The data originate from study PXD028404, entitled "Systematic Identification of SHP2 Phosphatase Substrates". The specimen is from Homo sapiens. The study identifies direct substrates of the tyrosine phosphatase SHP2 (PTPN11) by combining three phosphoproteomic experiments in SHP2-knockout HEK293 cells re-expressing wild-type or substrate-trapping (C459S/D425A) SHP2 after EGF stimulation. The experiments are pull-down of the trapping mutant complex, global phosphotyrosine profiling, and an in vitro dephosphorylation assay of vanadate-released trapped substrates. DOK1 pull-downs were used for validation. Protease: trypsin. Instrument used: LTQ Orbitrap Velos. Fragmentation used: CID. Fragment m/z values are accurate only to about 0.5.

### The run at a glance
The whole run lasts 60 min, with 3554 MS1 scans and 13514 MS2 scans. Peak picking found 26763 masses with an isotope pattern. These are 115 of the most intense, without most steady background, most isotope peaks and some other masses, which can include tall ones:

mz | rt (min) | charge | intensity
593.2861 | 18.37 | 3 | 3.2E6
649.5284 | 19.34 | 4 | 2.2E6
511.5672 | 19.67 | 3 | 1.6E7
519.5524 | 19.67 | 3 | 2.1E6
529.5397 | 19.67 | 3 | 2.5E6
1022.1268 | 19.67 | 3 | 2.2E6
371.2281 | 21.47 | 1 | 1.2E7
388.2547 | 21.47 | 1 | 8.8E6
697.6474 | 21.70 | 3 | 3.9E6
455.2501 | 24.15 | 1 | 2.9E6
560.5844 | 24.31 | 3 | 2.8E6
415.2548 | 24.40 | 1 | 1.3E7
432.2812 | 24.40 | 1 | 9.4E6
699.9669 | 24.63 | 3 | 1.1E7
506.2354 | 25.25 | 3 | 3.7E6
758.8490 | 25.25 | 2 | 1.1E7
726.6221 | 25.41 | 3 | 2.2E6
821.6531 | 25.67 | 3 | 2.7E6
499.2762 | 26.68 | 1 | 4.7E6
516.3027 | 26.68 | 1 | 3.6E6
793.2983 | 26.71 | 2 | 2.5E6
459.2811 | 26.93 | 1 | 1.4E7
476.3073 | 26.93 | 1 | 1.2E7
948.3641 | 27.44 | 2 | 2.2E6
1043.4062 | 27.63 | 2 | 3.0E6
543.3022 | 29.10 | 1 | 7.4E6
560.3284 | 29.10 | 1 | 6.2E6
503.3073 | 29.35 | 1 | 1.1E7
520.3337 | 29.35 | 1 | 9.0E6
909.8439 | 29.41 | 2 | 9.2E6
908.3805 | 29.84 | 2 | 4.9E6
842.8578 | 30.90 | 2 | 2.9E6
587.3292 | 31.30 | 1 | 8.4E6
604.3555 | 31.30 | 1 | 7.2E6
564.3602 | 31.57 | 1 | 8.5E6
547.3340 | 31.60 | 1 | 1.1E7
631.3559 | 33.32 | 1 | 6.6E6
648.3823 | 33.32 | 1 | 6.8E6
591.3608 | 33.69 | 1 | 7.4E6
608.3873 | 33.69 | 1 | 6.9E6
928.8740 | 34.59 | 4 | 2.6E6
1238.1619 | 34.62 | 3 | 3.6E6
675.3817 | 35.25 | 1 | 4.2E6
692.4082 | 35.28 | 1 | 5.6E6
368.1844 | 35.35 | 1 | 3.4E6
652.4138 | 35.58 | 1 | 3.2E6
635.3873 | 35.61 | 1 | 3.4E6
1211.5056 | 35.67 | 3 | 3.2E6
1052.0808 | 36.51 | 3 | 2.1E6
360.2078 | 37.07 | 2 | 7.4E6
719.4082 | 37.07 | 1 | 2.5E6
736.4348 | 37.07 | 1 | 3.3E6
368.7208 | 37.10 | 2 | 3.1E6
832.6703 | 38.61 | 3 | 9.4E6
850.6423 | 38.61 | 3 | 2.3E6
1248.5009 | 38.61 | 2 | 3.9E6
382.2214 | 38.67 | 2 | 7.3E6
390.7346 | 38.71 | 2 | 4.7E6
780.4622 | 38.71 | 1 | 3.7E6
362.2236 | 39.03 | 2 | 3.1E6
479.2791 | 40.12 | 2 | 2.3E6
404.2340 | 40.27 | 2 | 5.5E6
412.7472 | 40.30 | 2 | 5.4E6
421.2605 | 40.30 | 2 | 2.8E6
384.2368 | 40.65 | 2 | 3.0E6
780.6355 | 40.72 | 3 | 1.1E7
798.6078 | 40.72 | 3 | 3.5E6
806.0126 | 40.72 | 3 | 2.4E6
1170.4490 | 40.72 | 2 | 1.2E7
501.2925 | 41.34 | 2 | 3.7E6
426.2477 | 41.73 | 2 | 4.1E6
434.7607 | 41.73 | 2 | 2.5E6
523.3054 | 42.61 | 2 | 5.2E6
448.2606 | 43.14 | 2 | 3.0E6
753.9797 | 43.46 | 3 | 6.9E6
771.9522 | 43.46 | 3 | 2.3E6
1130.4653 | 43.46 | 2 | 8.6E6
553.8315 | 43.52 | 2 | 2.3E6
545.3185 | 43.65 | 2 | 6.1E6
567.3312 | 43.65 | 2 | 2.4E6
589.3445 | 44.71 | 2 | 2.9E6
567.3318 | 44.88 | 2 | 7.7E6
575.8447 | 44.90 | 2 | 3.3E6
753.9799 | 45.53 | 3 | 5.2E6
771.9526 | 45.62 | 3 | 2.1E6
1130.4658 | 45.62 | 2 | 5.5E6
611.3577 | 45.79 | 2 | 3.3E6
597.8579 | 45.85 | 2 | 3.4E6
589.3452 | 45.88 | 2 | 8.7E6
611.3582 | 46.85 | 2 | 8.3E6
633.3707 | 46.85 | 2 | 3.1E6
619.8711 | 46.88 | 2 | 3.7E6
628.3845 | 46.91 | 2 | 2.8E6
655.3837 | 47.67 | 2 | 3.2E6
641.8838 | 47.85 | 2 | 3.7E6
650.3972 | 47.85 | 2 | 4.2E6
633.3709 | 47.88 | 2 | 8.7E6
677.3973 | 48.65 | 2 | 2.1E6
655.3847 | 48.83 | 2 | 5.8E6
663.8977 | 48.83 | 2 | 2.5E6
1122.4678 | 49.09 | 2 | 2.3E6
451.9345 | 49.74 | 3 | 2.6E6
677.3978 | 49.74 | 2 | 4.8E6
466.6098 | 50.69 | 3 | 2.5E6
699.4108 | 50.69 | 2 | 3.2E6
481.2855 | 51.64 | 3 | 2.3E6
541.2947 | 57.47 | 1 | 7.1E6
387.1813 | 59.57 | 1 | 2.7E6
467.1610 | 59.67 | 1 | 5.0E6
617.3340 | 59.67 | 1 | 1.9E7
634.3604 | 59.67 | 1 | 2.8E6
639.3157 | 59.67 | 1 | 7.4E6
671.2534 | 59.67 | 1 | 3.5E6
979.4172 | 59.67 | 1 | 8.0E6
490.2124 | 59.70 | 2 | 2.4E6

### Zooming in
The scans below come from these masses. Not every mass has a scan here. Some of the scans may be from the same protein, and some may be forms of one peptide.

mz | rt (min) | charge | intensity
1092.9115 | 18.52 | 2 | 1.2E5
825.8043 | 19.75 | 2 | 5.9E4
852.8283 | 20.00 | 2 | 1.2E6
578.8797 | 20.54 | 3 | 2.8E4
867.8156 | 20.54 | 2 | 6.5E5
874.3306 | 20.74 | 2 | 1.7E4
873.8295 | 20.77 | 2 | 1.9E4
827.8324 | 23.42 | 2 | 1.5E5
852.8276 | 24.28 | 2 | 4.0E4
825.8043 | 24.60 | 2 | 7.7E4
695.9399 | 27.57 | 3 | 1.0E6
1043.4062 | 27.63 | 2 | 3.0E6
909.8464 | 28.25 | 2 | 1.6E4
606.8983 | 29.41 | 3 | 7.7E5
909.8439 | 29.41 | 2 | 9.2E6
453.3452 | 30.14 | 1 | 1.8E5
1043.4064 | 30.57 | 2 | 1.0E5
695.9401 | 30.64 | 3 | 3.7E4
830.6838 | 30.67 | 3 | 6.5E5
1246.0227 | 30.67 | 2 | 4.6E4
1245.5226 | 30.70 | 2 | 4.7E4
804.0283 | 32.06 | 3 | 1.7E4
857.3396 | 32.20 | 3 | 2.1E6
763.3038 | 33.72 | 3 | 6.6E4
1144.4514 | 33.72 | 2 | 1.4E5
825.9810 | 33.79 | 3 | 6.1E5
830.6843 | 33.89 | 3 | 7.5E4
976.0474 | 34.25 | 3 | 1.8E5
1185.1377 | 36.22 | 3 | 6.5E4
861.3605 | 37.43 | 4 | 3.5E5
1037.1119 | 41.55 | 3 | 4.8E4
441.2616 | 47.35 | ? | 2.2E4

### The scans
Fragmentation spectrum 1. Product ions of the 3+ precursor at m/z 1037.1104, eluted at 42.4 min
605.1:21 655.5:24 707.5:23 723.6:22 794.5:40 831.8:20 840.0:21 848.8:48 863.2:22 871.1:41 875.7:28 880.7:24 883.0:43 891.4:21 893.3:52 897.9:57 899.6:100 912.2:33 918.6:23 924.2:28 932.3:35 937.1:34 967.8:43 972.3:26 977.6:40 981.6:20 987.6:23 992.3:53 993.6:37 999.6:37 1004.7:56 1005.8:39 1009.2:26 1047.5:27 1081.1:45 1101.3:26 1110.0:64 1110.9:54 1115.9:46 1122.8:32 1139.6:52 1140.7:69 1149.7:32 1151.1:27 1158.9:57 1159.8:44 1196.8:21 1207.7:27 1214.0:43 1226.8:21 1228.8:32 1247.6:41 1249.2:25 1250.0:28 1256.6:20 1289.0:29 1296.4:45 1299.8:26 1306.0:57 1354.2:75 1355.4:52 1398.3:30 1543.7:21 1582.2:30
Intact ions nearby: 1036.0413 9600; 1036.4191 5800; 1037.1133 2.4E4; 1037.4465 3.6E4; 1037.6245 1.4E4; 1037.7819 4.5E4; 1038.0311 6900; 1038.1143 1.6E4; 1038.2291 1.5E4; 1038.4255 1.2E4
Match: SDISPLT(+79.97)PRESS(+79.97)PLY(+79.97)SPTFSDSTSAVK (very low, 25%) / SDIS(+79.97)PLTPRESS(+79.97)PLY(+79.97)SPTFSDSTSAVK (very low, 10%) / SDISPLT(+79.97)PRESSPLY(+79.97)S(+79.97)PTFSDSTSAVK (very low, 10%) / SDISPLTPRESS(+79.97)PLY(+79.97)S(+79.97)PTFSDSTSAVK (very low, 10%)
Protein: Microtubule-associated protein 1B (MAP1B, P46821), if the peptide is right
Explained peaks (best match): 707.5 = y7, 794.5 = y8 or b7, 891.4 = b8, 918.6 = y17-H3PO4(2+), 924.2 = y16(2+), 932.3 = y24(3+), 937.1 = b16-H3PO4(2+), 967.8 = y17(2+), 1004.7 = parent-H3PO4(3+), 1047.5 = b9, 1139.6 = y11, 1158.9 = y20(2+) or b19(2+), 1226.8 = y12, 1249.2 = y21(2+), 1256.6 = y22-H3PO4(2+), 1306.0 = y22(2+), 1354.2 = y23(2+)

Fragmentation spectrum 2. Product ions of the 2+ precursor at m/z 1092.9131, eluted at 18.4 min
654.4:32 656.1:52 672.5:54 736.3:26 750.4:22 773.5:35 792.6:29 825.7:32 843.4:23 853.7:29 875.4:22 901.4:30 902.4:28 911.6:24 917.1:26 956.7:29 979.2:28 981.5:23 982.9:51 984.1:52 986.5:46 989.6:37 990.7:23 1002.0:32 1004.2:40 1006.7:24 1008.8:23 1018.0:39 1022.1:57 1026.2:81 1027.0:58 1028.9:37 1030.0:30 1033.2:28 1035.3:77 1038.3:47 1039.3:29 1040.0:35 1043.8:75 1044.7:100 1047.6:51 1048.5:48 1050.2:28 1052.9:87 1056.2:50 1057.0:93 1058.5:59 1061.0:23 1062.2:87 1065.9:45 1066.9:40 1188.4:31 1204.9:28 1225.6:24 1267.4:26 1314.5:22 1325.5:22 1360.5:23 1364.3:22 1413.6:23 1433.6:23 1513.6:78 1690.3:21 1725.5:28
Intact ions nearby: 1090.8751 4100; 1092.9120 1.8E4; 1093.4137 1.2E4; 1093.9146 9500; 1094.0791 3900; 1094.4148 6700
Match: TTRTPDTSTY[+79.9663]C[+58.0055]Y[+79.9663]ETAEK (low, 45%) / TTRTPDTST[+79.9663]YC[+58.0055]Y[+79.9663]ETAEK (very low, 10%) / TTRTPDTST[+79.9663]Y[+79.9663]C[+58.0055]YETAEK (very low, 5%) / TTRTPDTS[+79.9663]TYC[+58.0055]Y[+79.9663]ETAEK (very low, 5%)
Protein: Microtubule-associated protein 1B (MAP1B, P46821), if the peptide is right
Explained peaks (best match): 654.4 = b6-H2O or y9-H2O(2+), 672.5 = b6, 773.5 = b7, 843.4 = b8-NH3, 981.5 = y7, 1325.5 = y9, 1513.6 = y11, 1725.5 = y13

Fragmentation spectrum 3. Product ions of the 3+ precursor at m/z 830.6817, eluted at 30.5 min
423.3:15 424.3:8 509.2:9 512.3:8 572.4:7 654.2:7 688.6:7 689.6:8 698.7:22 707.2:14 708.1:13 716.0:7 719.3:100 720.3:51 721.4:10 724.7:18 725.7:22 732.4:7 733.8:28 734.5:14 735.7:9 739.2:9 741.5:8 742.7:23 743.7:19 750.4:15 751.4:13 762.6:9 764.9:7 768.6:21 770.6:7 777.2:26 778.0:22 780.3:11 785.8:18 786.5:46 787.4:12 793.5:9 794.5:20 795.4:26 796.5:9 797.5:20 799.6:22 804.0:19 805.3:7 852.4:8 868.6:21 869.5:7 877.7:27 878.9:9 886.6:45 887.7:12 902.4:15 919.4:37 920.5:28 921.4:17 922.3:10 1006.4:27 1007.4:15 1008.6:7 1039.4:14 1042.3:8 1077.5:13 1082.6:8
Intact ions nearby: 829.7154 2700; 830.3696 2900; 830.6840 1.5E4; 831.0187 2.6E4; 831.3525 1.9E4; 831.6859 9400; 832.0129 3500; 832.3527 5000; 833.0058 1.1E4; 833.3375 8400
Match: TATC[+58.0055]HSSSSPPIDAASAEPY[+79.9663]GFR (fairly high, 90%)
Protein: Microtubule-associated protein 1B (MAP1B, P46821)
Explained peaks: 509.2 = b10(2+), 572.4 = b5, 707.2 = b14(2+), 719.3 = y5, 720.3 = y5 13C, 785.8 = y14(2+), 786.5 = b16(2+), 805.3 = a8, 886.6 = b18(2+), 902.4 = b9-H2O or y7-NH3, 919.4 = y7, 1006.4 = y8, 1007.4 = y8 13C, 1077.5 = y9

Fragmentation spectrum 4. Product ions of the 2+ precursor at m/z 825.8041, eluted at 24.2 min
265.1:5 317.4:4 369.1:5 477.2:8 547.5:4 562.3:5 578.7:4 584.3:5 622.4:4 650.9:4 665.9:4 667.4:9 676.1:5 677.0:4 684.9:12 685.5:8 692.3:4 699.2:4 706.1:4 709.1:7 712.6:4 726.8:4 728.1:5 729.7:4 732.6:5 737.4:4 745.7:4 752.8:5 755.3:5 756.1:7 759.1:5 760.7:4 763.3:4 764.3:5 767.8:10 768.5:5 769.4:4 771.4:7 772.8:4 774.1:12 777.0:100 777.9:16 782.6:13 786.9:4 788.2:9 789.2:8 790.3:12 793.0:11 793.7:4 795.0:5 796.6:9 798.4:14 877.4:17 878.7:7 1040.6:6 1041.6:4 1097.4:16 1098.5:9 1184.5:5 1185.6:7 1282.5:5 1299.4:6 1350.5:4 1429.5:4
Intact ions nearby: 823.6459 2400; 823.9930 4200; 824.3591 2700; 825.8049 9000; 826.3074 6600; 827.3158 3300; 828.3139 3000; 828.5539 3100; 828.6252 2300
Match: SPS(+79.97)DSGYSY(+79.97)ETIGK (low, 60%) / S(+79.97)PSDSGYSY(+79.97)ETIGK (low, 40%)
Protein: Microtubule-associated protein 1B (MAP1B, P46821)
Explained peaks (best match): 369.1 = b4-H3PO4, 547.5 = y5, 676.1 = b7-H3PO4, 684.9 = y12-H3PO4(2+), 756.1 = b7-H2O, 763.3 = b8-H3PO4, 774.1 = b7, 777.0 = parent-H3PO4(2+), 782.6 = y13(2+), 790.3 = y6, 877.4 = y7, 1040.6 = y8, 1041.6 = y8 13C, 1097.4 = y9, 1098.5 = y9 13C, 1184.5 = y10, 1282.5 = y11-NH3, 1299.4 = y11, 1429.5 = b12-H2O

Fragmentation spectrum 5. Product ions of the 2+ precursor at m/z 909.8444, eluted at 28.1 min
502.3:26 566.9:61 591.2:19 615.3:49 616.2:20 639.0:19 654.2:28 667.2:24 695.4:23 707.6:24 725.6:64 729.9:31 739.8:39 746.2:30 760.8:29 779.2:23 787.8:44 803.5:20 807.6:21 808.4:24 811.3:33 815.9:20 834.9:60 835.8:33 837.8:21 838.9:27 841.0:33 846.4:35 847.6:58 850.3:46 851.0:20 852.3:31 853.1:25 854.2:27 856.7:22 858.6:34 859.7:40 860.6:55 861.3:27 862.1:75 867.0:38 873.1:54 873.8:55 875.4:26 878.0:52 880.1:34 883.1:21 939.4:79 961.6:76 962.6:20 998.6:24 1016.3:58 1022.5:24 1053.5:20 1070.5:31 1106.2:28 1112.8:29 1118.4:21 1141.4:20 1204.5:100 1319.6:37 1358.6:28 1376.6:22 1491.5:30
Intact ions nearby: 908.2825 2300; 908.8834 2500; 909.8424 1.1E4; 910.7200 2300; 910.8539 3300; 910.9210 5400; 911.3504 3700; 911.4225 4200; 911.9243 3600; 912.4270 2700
Match: TPEDGDY(+79.97)SY(+79.97)EIIEK (fairly high, 85%) / TPEDGDY(+79.97)S(+79.97)YEIIEK (very low, 10%)
Protein: Microtubule-associated protein 1B (MAP1B, P46821)
Explained peaks (best match): 502.3 = y4, 615.3 = b6, 616.2 = b6 13C, 811.3 = y12(2+), 859.7 = y13(2+), 961.6 = y7, 962.6 = y7 13C, 1204.5 = y8, 1319.6 = y9, 1358.6 = y10-H2O, 1376.6 = y10, 1491.5 = y11

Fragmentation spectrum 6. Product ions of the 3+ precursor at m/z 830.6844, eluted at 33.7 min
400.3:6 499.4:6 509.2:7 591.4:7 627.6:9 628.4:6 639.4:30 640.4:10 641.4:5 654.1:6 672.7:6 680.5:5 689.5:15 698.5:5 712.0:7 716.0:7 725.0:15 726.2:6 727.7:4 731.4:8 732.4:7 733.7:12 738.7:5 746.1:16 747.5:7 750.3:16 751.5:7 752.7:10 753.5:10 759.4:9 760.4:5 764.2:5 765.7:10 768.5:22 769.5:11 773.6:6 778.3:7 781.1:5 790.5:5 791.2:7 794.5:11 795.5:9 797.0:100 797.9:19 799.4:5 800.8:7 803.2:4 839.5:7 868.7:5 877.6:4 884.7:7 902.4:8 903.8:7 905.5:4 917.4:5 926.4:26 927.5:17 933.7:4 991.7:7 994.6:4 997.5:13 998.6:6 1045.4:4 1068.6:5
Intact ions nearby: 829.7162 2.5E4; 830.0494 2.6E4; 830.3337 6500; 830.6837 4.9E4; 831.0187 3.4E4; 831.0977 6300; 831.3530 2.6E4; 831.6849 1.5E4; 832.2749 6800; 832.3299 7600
Match: TATC[+58.0055]HSSSS[+79.9663]PPIDAASAEPYGFR (very low, 20%) / TATC[+58.0055]HS[+79.9663]SSSPPIDAASAEPYGFR (very low, 20%) / T[+79.9663]ATC[+58.0055]HSSSSPPIDAASAEPYGFR (very low, 15%) / TATC[+58.0055]HSS[+79.9663]SSPPIDAASAEPYGFR (very low, 15%)
Protein: Microtubule-associated protein 1B (MAP1B, P46821), if the peptide is right
Explained peaks (best match): 639.4 = y5, 640.4 = y5 13C, 698.5 = b14-H3PO4(2+), 733.7 = b15-H3PO4(2+) or y20-H2O(3+), 746.1 = y14(2+), 747.5 = b14(2+), 768.5 = y6, 769.5 = y6 13C, 797.0 = y22(3+), 839.5 = y7, 877.6 = b18-H3PO4(2+), 902.4 = b9-H3PO4, 926.4 = y8, 927.5 = y8 13C, 997.5 = y9, 998.6 = y9 13C, 1068.6 = y10

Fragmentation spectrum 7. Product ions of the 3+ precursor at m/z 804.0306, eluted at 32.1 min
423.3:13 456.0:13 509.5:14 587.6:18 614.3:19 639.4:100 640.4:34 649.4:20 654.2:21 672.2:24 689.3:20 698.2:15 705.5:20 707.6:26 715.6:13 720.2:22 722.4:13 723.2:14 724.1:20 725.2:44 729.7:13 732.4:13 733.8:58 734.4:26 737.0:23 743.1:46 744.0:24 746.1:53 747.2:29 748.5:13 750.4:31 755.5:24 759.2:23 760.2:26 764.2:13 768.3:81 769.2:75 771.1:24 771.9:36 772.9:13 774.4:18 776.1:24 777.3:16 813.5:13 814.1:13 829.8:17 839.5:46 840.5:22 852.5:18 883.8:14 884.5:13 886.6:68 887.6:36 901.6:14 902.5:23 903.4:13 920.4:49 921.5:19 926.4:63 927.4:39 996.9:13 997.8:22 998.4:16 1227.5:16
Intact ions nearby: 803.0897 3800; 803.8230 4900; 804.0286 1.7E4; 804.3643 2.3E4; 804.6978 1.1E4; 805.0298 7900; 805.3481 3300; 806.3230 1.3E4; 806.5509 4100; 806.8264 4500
Against scan 3, this peptide measures about 79.95 Da lighter. Recurring here: scan 3's b10(2+) and b18(2+). Shifted by that mass: that scan's y5 to 639.4, y7 to 839.5, y8 to 926.4.
Match: TATC[+58.0055]HSSSSPPIDAASAEPYGFR (fairly high, 90%)
Protein: Microtubule-associated protein 1B (MAP1B, P46821)
Explained peaks: 509.5 = b10(2+), 614.3 = b12(2+), 639.4 = y5, 640.4 = y5 13C, 672.2 = b13(2+), 733.8 = b15-H2O(2+), 743.1 = b15(2+), 746.1 = y14(2+) or b7, 768.3 = y6, 839.5 = y7, 840.5 = y7 13C, 886.6 = b18(2+), 920.4 = b9 or y18(2+), 926.4 = y8, 927.4 = y8 13C, 1227.5 = b12

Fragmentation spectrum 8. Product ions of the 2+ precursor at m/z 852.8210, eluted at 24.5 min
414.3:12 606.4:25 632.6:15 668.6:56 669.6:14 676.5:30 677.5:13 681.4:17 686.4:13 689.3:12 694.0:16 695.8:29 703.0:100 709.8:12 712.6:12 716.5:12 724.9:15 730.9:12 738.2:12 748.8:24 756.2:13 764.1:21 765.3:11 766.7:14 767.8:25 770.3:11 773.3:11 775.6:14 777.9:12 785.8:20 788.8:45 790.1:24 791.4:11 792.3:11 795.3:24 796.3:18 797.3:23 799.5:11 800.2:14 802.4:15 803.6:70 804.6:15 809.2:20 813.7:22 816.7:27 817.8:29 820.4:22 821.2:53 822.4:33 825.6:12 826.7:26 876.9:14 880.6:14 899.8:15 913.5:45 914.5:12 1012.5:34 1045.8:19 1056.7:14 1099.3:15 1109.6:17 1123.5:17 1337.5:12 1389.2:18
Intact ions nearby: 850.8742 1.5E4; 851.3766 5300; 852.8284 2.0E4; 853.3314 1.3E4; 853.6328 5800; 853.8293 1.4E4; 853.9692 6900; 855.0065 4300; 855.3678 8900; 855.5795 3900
Match: TTS(+79.97)PPEVSGYSY(+79.97)EK (medium, 65%) / TTS(+79.97)PPEVSGYS(+79.97)YEK (very low, 15%) / TTS(+79.97)PPEVSGY(+79.97)SYEK (very low, 5%)
Protein: Microtubule-associated protein 1B (MAP1B, P46821), if the peptide is right
Explained peaks (best match): 606.4 = y4, 668.6 = y11(2+), 703.0 = y12-H3PO4(2+), 792.3 = b7, 803.6 = parent-H3PO4(2+), 826.7 = y6, 913.5 = y7, 914.5 = y7 13C, 1012.5 = y8

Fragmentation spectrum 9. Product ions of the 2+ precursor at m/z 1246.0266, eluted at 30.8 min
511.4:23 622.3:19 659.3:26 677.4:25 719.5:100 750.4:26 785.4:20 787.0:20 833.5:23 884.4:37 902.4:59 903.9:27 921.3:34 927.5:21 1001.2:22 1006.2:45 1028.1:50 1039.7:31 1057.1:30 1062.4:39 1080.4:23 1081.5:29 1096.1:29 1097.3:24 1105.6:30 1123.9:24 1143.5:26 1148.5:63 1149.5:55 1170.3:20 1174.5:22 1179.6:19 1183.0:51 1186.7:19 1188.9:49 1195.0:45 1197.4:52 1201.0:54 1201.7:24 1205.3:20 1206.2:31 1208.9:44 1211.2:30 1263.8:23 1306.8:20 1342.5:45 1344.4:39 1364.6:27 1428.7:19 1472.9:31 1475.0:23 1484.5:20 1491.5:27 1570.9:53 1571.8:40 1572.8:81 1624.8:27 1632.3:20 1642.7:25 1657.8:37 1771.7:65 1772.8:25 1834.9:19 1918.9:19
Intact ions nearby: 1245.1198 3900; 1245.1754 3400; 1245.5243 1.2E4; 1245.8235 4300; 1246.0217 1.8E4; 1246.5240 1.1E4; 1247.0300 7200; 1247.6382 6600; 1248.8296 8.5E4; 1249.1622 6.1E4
Match: TATC[+58.0055]HSSSSPPIDAASAEPY[+79.9663]GFR selected as M+1 (fairly high, 90%)
Protein: Microtubule-associated protein 1B (MAP1B, P46821)
Explained peaks: 622.3 = y4, 659.3 = b6, 719.5 = y5, 833.5 = b8, 902.4 = b9-H2O, 1006.2 = y8, 1148.5 = y10, 1149.5 = y10 13C, 1195.0 = y22(2+), 1263.8 = y11, 1342.5 = b13, 1484.5 = b15, 1570.9 = y14, 1624.8 = b17-H2O, 1642.7 = b17, 1657.8 = y15, 1771.7 = b18, 1772.8 = b18 13C, 1918.9 = y18

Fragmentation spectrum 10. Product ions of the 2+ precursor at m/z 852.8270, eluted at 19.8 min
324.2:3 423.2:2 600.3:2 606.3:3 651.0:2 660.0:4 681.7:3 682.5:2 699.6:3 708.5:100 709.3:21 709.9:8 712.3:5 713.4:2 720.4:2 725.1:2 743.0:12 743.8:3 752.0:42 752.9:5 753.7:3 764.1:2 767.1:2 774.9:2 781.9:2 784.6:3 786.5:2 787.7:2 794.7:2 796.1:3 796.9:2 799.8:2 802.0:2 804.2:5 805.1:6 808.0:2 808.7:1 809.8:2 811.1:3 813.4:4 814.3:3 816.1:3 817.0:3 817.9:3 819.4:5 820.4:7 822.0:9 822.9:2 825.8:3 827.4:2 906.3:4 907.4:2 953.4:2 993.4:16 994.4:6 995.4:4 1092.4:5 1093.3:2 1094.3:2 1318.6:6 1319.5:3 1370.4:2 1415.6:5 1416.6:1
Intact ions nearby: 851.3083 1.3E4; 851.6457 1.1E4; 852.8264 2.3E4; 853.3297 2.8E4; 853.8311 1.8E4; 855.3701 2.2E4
Match: TTSPPEVSGY(+79.97)S(+79.97)YEK (low, 45%) / TTSPPEVSGY(+79.97)SY(+79.97)EK (low, 45%) / TTSPPEVSGYS(+79.97)Y(+79.97)EK (very low, 5%)
Protein: Microtubule-associated protein 1B (MAP1B, P46821)
Explained peaks (best match): 606.3 = y4, 708.5 = y11(2+), 712.3 = b7, 713.4 = b7 13C, 743.0 = y12-H2O(2+), 752.0 = y12(2+), 906.3 = y6, 907.4 = y6 13C, 993.4 = y7, 1092.4 = y8, 1093.3 = y8 13C, 1318.6 = y10, 1319.5 = y10 13C, 1415.6 = y11, 1416.6 = y11 13C

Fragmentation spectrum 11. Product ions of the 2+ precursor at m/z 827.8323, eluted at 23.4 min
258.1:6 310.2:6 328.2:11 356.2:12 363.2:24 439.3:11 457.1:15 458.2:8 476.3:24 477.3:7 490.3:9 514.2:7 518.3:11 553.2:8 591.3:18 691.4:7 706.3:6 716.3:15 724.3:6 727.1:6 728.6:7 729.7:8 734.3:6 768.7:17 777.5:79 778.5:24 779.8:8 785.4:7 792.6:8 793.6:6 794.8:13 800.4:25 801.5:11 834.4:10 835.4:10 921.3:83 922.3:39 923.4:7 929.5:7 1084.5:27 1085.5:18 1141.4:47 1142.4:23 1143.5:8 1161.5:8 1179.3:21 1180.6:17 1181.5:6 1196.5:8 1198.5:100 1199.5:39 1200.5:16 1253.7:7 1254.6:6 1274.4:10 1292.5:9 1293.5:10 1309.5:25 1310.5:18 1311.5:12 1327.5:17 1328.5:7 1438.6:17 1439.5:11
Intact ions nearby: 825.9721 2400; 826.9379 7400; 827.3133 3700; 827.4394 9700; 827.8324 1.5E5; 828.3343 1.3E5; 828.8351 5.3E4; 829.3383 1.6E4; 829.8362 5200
Match: TPEEGGYSY(+79.97)DISEK (high, 99%)
Protein: Microtubule-associated protein 1B (MAP1B, P46821)
Explained peaks: 258.1 = y2-H2O, 310.2 = b3-H2O, 328.2 = b3, 363.2 = y3, 439.3 = b4-H2O, 457.1 = b4, 476.3 = y4, 477.3 = y4 13C, 514.2 = b5, 553.2 = b6-H2O, 591.3 = y5, 706.3 = a7, 716.3 = b7-H2O, 728.6 = y12(2+), 734.3 = b7, 777.5 = y13(2+), 834.4 = y6, 921.3 = y7, 922.3 = y7 13C, 1084.5 = y8, 1085.5 = y8 13C, 1141.4 = y9, 1142.4 = y9 13C, 1179.3 = b10, 1198.5 = y10, 1199.5 = y10 13C, 1274.4 = b11-H2O, 1292.5 = b11, 1309.5 = y11-H2O, 1310.5 = y11-H2O 13C, 1327.5 = y11, 1328.5 = y11 13C, 1438.6 = y12-H2O

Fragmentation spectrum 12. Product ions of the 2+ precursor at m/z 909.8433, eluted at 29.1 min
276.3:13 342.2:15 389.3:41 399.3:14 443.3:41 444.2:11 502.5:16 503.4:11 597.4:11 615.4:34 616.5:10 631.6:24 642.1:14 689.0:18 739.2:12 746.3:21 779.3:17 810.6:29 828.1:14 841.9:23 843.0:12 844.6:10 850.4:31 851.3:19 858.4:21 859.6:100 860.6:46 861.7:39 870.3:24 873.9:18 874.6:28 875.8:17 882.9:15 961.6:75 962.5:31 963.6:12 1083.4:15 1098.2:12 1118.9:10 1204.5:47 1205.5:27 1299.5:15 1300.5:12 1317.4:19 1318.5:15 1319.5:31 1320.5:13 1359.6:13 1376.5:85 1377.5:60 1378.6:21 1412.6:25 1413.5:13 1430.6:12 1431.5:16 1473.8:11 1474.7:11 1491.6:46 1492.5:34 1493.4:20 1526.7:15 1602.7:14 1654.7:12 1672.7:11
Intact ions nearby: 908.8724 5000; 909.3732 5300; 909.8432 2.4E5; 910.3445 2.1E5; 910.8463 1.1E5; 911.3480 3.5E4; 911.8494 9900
Same precursor as scan 5. The peaks in common include scan 5's b6, y4, y7, y8, y9, y10, y11 and y13(2+).
Match: TPEDGDY(+79.97)SY(+79.97)EIIEK (high, 99%)
Protein: Microtubule-associated protein 1B (MAP1B, P46821)
Explained peaks: 276.3 = y2, 389.3 = y3, 443.3 = b4, 444.2 = b4 13C, 502.5 = y4, 597.4 = b6-H2O, 615.4 = b6, 616.5 = b6 13C, 631.6 = y5, 689.0 = y10(2+), 746.3 = y11(2+), 858.4 = b7, 859.6 = y13(2+), 874.6 = y6, 961.6 = y7, 962.5 = y7 13C, 1204.5 = y8, 1205.5 = y8 13C, 1299.5 = b10-H2O, 1300.5 = b10-H2O 13C, 1317.4 = b10, 1318.5 = b10 13C, 1319.5 = y9, 1320.5 = y9 13C, 1359.6 = y10-NH3, 1376.5 = y10, 1377.5 = y10 13C, 1412.6 = b11-H2O, 1413.5 = b11-H2O 13C, 1430.6 = b11, 1474.7 = y11-NH3, 1491.6 = y11, 1492.5 = y11 13C, 1602.7 = y12-H2O, 1654.7 = b13-H2O, 1672.7 = b13

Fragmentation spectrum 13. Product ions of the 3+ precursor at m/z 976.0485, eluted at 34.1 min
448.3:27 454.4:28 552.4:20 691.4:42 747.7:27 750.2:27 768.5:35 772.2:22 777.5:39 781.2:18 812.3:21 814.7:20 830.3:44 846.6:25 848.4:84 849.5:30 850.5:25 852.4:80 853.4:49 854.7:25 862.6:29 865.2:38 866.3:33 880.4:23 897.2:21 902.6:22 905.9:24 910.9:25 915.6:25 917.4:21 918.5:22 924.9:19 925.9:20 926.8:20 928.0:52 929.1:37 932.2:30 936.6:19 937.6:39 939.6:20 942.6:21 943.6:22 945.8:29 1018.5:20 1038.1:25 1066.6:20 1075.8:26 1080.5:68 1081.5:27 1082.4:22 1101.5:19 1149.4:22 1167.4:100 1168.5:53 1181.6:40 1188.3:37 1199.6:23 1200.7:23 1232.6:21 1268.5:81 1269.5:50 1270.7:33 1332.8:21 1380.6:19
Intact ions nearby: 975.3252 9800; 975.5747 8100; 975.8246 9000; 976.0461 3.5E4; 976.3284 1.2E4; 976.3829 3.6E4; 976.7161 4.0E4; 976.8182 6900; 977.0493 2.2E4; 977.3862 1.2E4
Match: ITRT[+79.9663]PQASTYSY[+79.9663]ETSDLC[+58.0055]Y[+79.9663]TAEK (very low, 35%) / ITRT[+79.9663]PQASTYS[+79.9663]YETSDLC[+58.0055]Y[+79.9663]TAEK (very low, 10%) / IT[+79.9663]RTPQASTYSY[+79.9663]ETSDLC[+58.0055]Y[+79.9663]TAEK (very low, 10%) / ITRT[+79.9663]PQASTY[+79.9663]SYETSDLC[+58.0055]Y[+79.9663]TAEK (very low, 10%)
Protein: Microtubule-associated protein 1B (MAP1B, P46821), if the peptide is right
Explained peaks (best match): 448.3 = y4, 454.4 = b4-H3PO4, 552.4 = b4, 691.4 = y5, 777.5 = b6, 781.2 = b13-H3PO4(2+), 830.3 = b13(2+), 848.4 = b7, 849.5 = b7 13C, 852.4 = y6, 853.4 = y6 13C, 880.4 = b14(2+), 917.4 = b8-H2O, 943.6 = parent-H3PO4(3+), 945.8 = y14(2+), 1018.5 = b9-H2O, 1038.1 = b17(2+), 1066.6 = y17-H2O(2+), 1075.8 = y17(2+), 1080.5 = y8, 1081.5 = y8 13C, 1167.4 = y9, 1168.5 = y9 13C, 1181.6 = b10-H2O, 1188.3 = y19(2+), 1199.6 = b10, 1268.5 = y10, 1269.5 = y10 13C

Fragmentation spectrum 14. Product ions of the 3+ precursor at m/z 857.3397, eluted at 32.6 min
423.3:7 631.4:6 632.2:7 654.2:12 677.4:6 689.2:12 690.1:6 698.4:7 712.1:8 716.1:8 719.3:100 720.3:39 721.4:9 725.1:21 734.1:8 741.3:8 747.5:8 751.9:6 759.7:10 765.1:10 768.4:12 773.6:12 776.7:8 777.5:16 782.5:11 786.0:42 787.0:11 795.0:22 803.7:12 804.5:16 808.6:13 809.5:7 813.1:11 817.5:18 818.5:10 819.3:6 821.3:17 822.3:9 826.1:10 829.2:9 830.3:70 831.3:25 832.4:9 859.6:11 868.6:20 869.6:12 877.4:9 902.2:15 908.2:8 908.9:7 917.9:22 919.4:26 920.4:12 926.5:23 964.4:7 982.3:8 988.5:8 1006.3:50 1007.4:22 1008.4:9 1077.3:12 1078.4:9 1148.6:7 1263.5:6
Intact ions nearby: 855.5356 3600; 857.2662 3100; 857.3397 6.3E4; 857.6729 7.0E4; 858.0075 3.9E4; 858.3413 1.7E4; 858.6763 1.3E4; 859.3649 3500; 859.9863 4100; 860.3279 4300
Match: TATC[+58.0055]HS[+79.9663]SSSPPIDAASAEPY[+79.9663]GFR (very low, 20%) / TAT[+79.9663]C[+58.0055]HSSSSPPIDAASAEPY[+79.9663]GFR (very low, 15%) / T[+79.9663]ATC[+58.0055]HSSSSPPIDAASAEPY[+79.9663]GFR (very low, 15%) / TATC[+58.0055]HSSSS[+79.9663]PPIDAASAEPY[+79.9663]GFR (very low, 15%)
Protein: Microtubule-associated protein 1B (MAP1B, P46821), if the peptide is right
Explained peaks (best match): 632.2 = y11(2+), 654.2 = b12(2+), 689.2 = y12(2+), 698.4 = b14-H3PO4(2+), 712.1 = b13(2+), 719.3 = y5, 720.3 = y5 13C, 734.1 = b15-H3PO4(2+), 747.5 = b14(2+), 777.5 = b16-H3PO4(2+) or y14-NH3(2+), 786.0 = y14(2+), 813.1 = b17-H3PO4(2+), 826.1 = b7, 829.2 = y15(2+), 830.3 = y6-H2O, 831.3 = y6-H2O 13C, 877.4 = b18-H3PO4(2+), 902.2 = b9-H3PO4 or y7-NH3, 919.4 = y7, 920.4 = y7 13C, 926.5 = b18(2+), 982.3 = b9-H2O, 988.5 = y8-H2O, 1006.3 = y8, 1007.4 = y8 13C, 1077.3 = y9, 1078.4 = y9 13C, 1148.6 = y10, 1263.5 = y11

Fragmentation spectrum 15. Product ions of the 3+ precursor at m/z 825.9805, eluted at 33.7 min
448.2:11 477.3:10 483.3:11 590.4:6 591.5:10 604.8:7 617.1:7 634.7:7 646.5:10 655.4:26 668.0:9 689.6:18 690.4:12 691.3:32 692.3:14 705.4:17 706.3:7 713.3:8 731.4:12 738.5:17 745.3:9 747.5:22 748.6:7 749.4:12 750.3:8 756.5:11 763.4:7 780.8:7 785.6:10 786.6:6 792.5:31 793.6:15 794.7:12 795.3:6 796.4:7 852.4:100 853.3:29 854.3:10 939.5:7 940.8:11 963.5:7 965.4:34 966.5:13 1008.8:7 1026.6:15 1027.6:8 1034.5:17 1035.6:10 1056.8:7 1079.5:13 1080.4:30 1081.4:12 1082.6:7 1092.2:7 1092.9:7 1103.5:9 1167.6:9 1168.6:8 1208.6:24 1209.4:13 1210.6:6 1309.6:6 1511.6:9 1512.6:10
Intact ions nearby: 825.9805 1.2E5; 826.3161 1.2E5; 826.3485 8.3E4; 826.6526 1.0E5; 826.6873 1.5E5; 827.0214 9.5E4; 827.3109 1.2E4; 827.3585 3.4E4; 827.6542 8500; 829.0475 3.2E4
Match: TPQASTY[+79.9663]SYETSDLC[+58.0055]Y[+79.9663]TAEK (very low, 30%) / TPQASTYS[+79.9663]YETSDLC[+58.0055]Y[+79.9663]TAEK (very low, 20%) / TPQASTYSY[+79.9663]ETSDLC[+58.0055]Y[+79.9663]TAEK (very low, 15%) / T[+79.9663]PQASTYSYETSDLC[+58.0055]Y[+79.9663]TAEK (very low, 10%)
Protein: Microtubule-associated protein 1B (MAP1B, P46821), if the peptide is right
Explained peaks (best match): 448.2 = y4, 483.3 = y7(2+), 604.8 = b10(2+), 634.7 = y10(2+), 646.5 = b11-H2O(2+), 655.4 = b11(2+), 691.3 = y5, 692.3 = y5 13C, 747.5 = b13-H2O(2+), 756.5 = b13(2+), 780.8 = y12(2+), 852.4 = y6, 853.3 = y6 13C, 965.4 = y7, 966.5 = y7 13C, 1079.5 = b9, 1080.4 = y8, 1081.4 = y8 13C, 1092.2 = b18-H2O(2+), 1167.6 = y9, 1168.6 = y9 13C, 1208.6 = b10, 1209.4 = b10 13C, 1309.6 = b11, 1511.6 = b13, 1512.6 = b13 13C

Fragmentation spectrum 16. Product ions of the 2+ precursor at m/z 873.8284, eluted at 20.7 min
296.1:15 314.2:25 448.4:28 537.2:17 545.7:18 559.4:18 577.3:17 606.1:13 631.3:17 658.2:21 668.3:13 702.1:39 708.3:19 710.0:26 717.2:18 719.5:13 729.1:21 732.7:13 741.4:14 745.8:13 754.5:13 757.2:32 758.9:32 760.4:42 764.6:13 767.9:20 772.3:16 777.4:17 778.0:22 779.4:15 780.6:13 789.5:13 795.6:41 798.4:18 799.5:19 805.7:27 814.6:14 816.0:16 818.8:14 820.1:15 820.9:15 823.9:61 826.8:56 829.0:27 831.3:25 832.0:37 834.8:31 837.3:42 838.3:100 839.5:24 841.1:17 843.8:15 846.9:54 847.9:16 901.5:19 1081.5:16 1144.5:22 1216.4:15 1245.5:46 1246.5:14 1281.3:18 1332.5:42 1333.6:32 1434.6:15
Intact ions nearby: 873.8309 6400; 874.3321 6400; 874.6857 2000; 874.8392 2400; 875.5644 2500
Match: TPDTSTY[+79.9663]C[+58.0055]YETAEK (medium, 70%)
Protein: Microtubule-associated protein 1B (MAP1B, P46821), if the peptide is right
Explained peaks: 296.1 = b3-H2O, 314.2 = b3, 448.4 = y4, 559.4 = y5-H2O, 577.3 = y5, 901.5 = y7, 1144.5 = y8, 1245.5 = y9, 1246.5 = y9 13C, 1332.5 = y10, 1333.6 = y10 13C

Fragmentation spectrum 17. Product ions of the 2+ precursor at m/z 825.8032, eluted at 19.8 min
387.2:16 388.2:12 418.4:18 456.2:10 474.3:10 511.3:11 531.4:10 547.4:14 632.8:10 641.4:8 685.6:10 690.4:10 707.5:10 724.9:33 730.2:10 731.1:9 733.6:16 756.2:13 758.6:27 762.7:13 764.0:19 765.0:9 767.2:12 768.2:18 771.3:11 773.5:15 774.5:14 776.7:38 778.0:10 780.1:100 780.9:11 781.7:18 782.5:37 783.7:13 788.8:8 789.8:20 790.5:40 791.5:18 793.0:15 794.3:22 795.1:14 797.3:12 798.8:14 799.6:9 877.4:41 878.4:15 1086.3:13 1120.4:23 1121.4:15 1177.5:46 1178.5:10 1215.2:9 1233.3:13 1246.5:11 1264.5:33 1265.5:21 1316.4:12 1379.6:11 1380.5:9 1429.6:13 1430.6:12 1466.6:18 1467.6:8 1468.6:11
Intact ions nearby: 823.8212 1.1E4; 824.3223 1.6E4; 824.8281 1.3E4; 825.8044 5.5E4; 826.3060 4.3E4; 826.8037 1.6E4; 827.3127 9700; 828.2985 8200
Match: SPSDSGY(+79.97)SY(+79.97)ETIGK (high, 99%)
Protein: Microtubule-associated protein 1B (MAP1B, P46821)
Explained peaks: 387.2 = b4, 418.4 = y4, 456.2 = b5-H2O, 474.3 = b5, 531.4 = b6, 547.4 = y5, 632.8 = y10(2+), 690.4 = y11(2+), 724.9 = y12-H2O(2+), 782.5 = y13(2+), 790.5 = y6, 791.5 = y6 13C, 877.4 = y7, 878.4 = y7 13C, 1086.3 = b9-H2O, 1120.4 = y8, 1121.4 = y8 13C, 1177.5 = y9, 1178.5 = y9 13C, 1233.3 = b10, 1264.5 = y10, 1265.5 = y10 13C, 1316.4 = b11-H2O, 1379.6 = y11, 1380.5 = y11 13C, 1429.6 = b12-H2O, 1430.6 = b12-H2O 13C, 1466.6 = y12, 1467.6 = y12 13C

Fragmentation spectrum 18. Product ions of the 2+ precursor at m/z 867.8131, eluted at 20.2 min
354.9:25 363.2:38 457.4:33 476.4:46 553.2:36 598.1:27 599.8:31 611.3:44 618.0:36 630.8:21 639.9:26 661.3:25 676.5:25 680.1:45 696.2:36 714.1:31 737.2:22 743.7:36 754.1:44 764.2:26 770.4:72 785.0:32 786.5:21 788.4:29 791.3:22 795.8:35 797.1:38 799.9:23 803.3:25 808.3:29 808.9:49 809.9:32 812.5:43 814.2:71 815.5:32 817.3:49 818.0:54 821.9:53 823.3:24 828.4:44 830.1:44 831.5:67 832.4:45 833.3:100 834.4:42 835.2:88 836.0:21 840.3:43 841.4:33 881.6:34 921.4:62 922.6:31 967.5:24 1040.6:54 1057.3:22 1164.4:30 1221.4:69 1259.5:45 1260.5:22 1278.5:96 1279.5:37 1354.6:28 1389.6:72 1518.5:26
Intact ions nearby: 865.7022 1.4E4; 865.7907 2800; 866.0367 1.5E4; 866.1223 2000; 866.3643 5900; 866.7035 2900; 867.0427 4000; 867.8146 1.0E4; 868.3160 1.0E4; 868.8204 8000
Compared with scan 11, this peptide measures about 79.96 Da heavier. The peaks in common include scan 11's y3, y4, y6 and y7. Moved by the same mass: that scan's b7 to 814.2, b10 to 1259.5, y8 to 1164.4, y9 to 1221.4, y10 to 1278.5.
Match: TPEEGGY(+79.97)SY(+79.97)DISEK (fairly high, 90%) / TPEEGGY(+79.97)S(+79.97)YDISEK (very low, 5%)
Protein: Microtubule-associated protein 1B (MAP1B, P46821)
Explained peaks (best match): 363.2 = y3, 476.4 = y4, 611.3 = y9(2+), 630.8 = y10-H2O(2+), 639.9 = y10(2+), 814.2 = b7, 834.4 = y6, 921.4 = y7, 922.6 = y7 13C, 1164.4 = y8, 1221.4 = y9, 1259.5 = b10, 1278.5 = y10, 1279.5 = y10 13C, 1354.6 = b11-H2O, 1518.5 = y12-H2O

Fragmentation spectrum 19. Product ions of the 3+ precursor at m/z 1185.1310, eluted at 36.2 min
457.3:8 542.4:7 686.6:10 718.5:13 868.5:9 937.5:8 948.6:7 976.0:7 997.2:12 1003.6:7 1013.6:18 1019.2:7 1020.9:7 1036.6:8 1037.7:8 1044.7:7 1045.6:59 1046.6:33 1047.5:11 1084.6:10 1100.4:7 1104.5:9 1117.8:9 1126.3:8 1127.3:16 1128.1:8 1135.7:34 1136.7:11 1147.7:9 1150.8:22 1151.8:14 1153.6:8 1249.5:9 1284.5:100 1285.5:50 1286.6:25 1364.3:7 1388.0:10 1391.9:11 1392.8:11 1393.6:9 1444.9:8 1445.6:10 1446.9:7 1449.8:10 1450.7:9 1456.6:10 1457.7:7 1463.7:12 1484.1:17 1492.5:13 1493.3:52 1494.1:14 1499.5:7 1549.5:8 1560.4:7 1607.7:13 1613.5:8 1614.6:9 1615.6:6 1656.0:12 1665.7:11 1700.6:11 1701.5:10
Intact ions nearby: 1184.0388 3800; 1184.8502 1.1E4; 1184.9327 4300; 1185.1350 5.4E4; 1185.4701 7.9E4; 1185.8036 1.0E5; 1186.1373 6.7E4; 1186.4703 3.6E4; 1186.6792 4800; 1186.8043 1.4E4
Match: LLDDISNGY(+79.97)DDSEDGGHTLGDPSYSY(+79.97)ETTEK (low, 55%) / LLDDISNGY(+79.97)DDSEDGGHTLGDPSY(+79.97)SYETTEK (very low, 25%)
Protein: Microtubule-associated protein 1B (MAP1B, P46821), if the peptide is right
Explained peaks (best match): 457.3 = b4, 542.4 = a5, 937.5 = y7, 1019.2 = y18(2+), 1100.4 = y8, 1126.3 = b21-H2O(2+), 1127.3 = y20(2+), 1135.7 = b21(2+), 1147.7 = y30(3+), 1284.5 = y10, 1285.5 = y10 13C, 1391.9 = y24(2+), 1456.6 = y12, 1457.7 = y12 13C, 1492.5 = y26(2+), 1499.5 = b13-H2O, 1549.5 = y27(2+), 1614.6 = b14-H2O

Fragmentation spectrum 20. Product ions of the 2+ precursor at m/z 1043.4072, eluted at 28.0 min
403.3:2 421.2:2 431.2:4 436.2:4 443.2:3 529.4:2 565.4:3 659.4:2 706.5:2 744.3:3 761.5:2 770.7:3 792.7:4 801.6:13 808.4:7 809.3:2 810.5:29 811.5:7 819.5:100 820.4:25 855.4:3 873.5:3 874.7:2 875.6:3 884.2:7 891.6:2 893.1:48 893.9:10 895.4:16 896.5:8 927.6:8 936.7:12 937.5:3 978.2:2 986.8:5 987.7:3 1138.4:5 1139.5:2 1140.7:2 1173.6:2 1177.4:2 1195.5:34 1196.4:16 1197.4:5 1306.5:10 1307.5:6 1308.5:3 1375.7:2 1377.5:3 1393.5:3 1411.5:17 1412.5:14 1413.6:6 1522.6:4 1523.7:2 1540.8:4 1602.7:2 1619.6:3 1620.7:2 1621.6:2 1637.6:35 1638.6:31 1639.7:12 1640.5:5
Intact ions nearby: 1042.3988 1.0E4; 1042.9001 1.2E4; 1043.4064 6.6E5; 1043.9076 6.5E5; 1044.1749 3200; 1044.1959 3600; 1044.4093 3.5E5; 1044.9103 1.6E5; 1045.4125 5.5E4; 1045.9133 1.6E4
Match: ITSFPESEGY(+79.97)SY(+79.97)ETSTK (high, 99%)
Protein: Microtubule-associated protein 1B (MAP1B, P46821)
Explained peaks: 421.2 = a4, 431.2 = b4-H2O, 436.2 = y4, 565.4 = y5, 744.3 = b7-H2O, 808.4 = y6, 809.3 = y6 13C, 810.5 = y13-H2O(2+), 819.5 = y13(2+), 873.5 = b8-H2O, 893.1 = y14(2+), 895.4 = y7, 896.5 = y7 13C, 927.6 = y15-H2O(2+), 936.7 = y15(2+), 1138.4 = y8, 1139.5 = y8 13C, 1173.6 = b10-H2O, 1177.4 = y9-H2O, 1195.5 = y9, 1196.4 = y9 13C, 1306.5 = y10-H2O, 1393.5 = y11-H2O, 1411.5 = y11, 1412.5 = y11 13C, 1522.6 = y12-H2O, 1523.7 = y12-H2O 13C, 1619.6 = y13-H2O, 1637.6 = y13, 1638.6 = y13 13C

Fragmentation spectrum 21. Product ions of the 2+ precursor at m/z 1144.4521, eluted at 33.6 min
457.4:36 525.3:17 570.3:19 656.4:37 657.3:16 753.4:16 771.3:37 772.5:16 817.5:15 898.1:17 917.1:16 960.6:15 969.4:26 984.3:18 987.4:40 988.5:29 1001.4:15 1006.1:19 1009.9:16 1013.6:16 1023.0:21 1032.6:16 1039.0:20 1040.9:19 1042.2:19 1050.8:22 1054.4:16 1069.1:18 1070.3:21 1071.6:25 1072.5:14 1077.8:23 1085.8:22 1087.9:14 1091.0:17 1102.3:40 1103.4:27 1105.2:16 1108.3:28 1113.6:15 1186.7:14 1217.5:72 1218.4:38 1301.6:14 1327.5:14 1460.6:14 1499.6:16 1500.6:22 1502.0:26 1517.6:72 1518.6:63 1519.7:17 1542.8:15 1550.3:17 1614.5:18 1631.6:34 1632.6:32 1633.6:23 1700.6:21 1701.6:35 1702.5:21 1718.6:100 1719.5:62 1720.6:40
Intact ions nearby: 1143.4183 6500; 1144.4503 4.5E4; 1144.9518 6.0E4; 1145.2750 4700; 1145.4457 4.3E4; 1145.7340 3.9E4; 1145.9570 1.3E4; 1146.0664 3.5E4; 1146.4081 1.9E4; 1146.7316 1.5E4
Match: LLDDISNGY(+79.97)DDSEDGGHTLGD (high, 99%)
Protein: Microtubule-associated protein 1B (MAP1B, P46821)
Explained peaks: 457.4 = b4, 525.3 = y5-NH3, 570.3 = b5, 656.4 = y7, 657.3 = y7 13C, 753.4 = b7-H2O, 771.3 = y8, 772.5 = y8 13C, 969.4 = y10-H2O, 987.4 = y10, 988.5 = y10 13C, 1054.4 = b9-NH3, 1071.6 = b9, 1072.5 = b9 13C, 1087.9 = y20(2+), 1102.3 = y11, 1103.4 = y11 13C, 1217.5 = y12, 1218.4 = y12 13C, 1301.6 = b11, 1460.6 = y13, 1500.6 = b13-NH3, 1517.6 = y14 or b13, 1614.5 = y15-NH3 or b14-H2O, 1631.6 = y15, 1700.6 = y16-H2O, 1701.6 = y16-NH3, 1702.5 = y16-NH3 13C, 1718.6 = y16, 1719.5 = y16 13C

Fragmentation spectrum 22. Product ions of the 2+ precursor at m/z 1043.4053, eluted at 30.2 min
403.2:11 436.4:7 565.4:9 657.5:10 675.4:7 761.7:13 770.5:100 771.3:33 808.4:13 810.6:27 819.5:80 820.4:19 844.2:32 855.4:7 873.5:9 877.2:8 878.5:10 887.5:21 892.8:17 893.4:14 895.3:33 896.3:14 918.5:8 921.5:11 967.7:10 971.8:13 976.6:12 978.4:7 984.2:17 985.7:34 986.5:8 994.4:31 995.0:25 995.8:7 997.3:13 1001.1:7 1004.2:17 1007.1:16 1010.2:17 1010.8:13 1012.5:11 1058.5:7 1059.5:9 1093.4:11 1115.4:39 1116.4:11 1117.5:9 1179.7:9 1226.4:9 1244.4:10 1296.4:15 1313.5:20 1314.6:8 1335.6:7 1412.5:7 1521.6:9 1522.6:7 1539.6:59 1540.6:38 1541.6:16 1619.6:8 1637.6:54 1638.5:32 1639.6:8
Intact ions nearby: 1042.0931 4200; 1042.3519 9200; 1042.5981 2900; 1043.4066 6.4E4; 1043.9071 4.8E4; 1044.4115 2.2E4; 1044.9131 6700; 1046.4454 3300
The same precursor as scan 20, but 2 min later. A modification may sit on another residue here, which would move the fragments between the two sites. Recurring here: scan 20's y4, y5, y6, y7, y13, y13(2+) and y14(2+).
Match: ITSFPES(+79.97)EGYSY(+79.97)ETSTK (fairly high, 95%)
Protein: Microtubule-associated protein 1B (MAP1B, P46821)
Explained peaks: 436.4 = y4, 565.4 = y5, 657.5 = y11-H3PO4(2+) or b6-H2O, 675.4 = b6, 770.5 = y13-H3PO4(2+) or y12(2+), 808.4 = y6, 819.5 = y13(2+), 844.2 = y14-H3PO4(2+), 873.5 = b8-H3PO4, 877.2 = y7-H2O, 887.5 = y15-H3PO4(2+), 892.8 = y14(2+), 895.3 = y7, 896.3 = y7 13C, 994.4 = parent-H3PO4(2+), 1058.5 = y8, 1093.4 = b10-H3PO4, 1115.4 = y9, 1116.4 = y9 13C, 1226.4 = y10-H2O, 1244.4 = y10, 1313.5 = y11-H3PO4, 1314.6 = y11-H3PO4 13C, 1521.6 = b12, 1539.6 = y13-H3PO4, 1619.6 = y13-H2O, 1637.6 = y13, 1638.5 = y13 13C

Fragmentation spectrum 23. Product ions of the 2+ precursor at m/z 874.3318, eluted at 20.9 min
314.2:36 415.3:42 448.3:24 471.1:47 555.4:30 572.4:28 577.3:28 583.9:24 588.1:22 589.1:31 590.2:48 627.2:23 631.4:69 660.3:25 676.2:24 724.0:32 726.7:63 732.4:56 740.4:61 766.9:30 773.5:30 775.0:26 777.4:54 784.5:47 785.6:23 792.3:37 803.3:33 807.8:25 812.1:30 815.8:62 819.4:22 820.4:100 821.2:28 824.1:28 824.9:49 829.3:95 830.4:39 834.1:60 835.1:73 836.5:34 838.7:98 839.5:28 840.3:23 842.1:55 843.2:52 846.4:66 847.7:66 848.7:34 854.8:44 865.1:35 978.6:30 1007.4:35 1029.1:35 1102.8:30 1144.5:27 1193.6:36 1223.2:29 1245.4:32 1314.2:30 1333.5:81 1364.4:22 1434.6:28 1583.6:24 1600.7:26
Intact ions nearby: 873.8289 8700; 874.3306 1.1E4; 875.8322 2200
Match: TPDTSTY[+79.9663]C[+58.0055]YETAEK selected as M+1 (fairly high, 85%)
Protein: Microtubule-associated protein 1B (MAP1B, P46821)
Explained peaks: 314.2 = b3, 415.3 = b4, 448.3 = y4, 577.3 = y5, 740.4 = y6, 775.0 = y12(2+), 846.4 = b7, 865.1 = parent-H2O(2+), 1007.4 = b8, 1144.5 = y8, 1245.4 = y9, 1600.7 = b13

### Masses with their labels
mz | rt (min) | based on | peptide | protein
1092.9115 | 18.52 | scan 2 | TTRTPDTSTY[+79.9663]C[+58.0055]Y[+79.9663]ETAEK (only a guess) | MAP1B, if the peptide is right
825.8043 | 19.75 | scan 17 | SPSDSGY(+79.97)SY(+79.97)ETIGK | MAP1B
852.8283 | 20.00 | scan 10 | TTSPPEVSGY(+79.97)S(+79.97)YEK (site uncertain) | MAP1B
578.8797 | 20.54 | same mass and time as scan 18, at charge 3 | TPEEGGY(+79.97)SY(+79.97)DISEK (site uncertain) | MAP1B
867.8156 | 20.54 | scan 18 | TPEEGGY(+79.97)SY(+79.97)DISEK (site uncertain) | MAP1B
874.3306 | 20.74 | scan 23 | TPDTSTY[+79.9663]C[+58.0055]YETAEK selected as M+1 | MAP1B
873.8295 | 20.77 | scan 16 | TPDTSTY[+79.9663]C[+58.0055]YETAEK (uncertain) | MAP1B, if the peptide is right
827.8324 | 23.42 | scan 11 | TPEEGGYSY(+79.97)DISEK | MAP1B
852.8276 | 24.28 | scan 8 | TTS(+79.97)PPEVSGYSY(+79.97)EK (uncertain) | MAP1B, if the peptide is right
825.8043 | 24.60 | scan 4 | SPS(+79.97)DSGYSY(+79.97)ETIGK (site uncertain) | MAP1B
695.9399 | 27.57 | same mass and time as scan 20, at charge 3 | ITSFPESEGY(+79.97)SY(+79.97)ETSTK | MAP1B
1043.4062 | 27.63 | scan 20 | ITSFPESEGY(+79.97)SY(+79.97)ETSTK | MAP1B
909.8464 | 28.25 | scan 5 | TPEDGDY(+79.97)SY(+79.97)EIIEK (site uncertain) | MAP1B
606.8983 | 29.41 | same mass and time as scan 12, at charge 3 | TPEDGDY(+79.97)SY(+79.97)EIIEK | MAP1B
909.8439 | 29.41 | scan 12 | TPEDGDY(+79.97)SY(+79.97)EIIEK | MAP1B
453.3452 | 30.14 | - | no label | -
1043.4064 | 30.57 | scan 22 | ITSFPES(+79.97)EGYSY(+79.97)ETSTK | MAP1B
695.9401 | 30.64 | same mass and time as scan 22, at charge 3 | ITSFPES(+79.97)EGYSY(+79.97)ETSTK | MAP1B
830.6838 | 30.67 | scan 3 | TATC[+58.0055]HSSSSPPIDAASAEPY[+79.9663]GFR | MAP1B
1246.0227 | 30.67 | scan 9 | TATC[+58.0055]HSSSSPPIDAASAEPY[+79.9663]GFR selected as M+1 | MAP1B
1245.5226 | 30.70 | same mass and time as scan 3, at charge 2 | TATC[+58.0055]HSSSSPPIDAASAEPY[+79.9663]GFR | MAP1B
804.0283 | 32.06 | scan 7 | TATC[+58.0055]HSSSSPPIDAASAEPYGFR | MAP1B
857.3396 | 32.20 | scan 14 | TATC[+58.0055]HS[+79.9663]SSSPPIDAASAEPY[+79.9663]GFR (only a guess) | MAP1B, if the peptide is right
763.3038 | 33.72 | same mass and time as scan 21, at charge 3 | LLDDISNGY(+79.97)DDSEDGGHTLGD | MAP1B
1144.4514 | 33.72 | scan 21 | LLDDISNGY(+79.97)DDSEDGGHTLGD | MAP1B
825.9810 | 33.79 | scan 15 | TPQASTY[+79.9663]SYETSDLC[+58.0055]Y[+79.9663]TAEK (only a guess) | MAP1B, if the peptide is right
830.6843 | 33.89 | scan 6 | TATC[+58.0055]HSSSS[+79.9663]PPIDAASAEPYGFR (only a guess) | MAP1B, if the peptide is right
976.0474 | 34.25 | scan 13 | ITRT[+79.9663]PQASTYSY[+79.9663]ETSDLC[+58.0055]Y[+79.9663]TAEK (only a guess) | MAP1B, if the peptide is right
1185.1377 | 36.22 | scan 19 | LLDDISNGY(+79.97)DDSEDGGHTLGDPSYSY(+79.97)ETTEK (uncertain) | MAP1B, if the peptide is right
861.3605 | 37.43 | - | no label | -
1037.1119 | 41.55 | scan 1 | SDISPLT(+79.97)PRESS(+79.97)PLY(+79.97)SPTFSDSTSAVK (only a guess) | MAP1B, if the peptide is right
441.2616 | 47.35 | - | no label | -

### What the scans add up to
- Scans 3, 4, 5, 7, 9, 10, 11, 12, 17, 18, 20, 21, 22 and 23: 8 peptides of Microtubule-associated protein 1B (MAP1B, P46821). These scans cover residues 1811-1833, 1915-1928, 1932-1945, 1949-1976, 1983-2003, 2014-2030 and 2034-2047 of its 2468 residues. Scans 1, 2, 6, 8, 13, 14, 15, 16 and 19 may belong here too.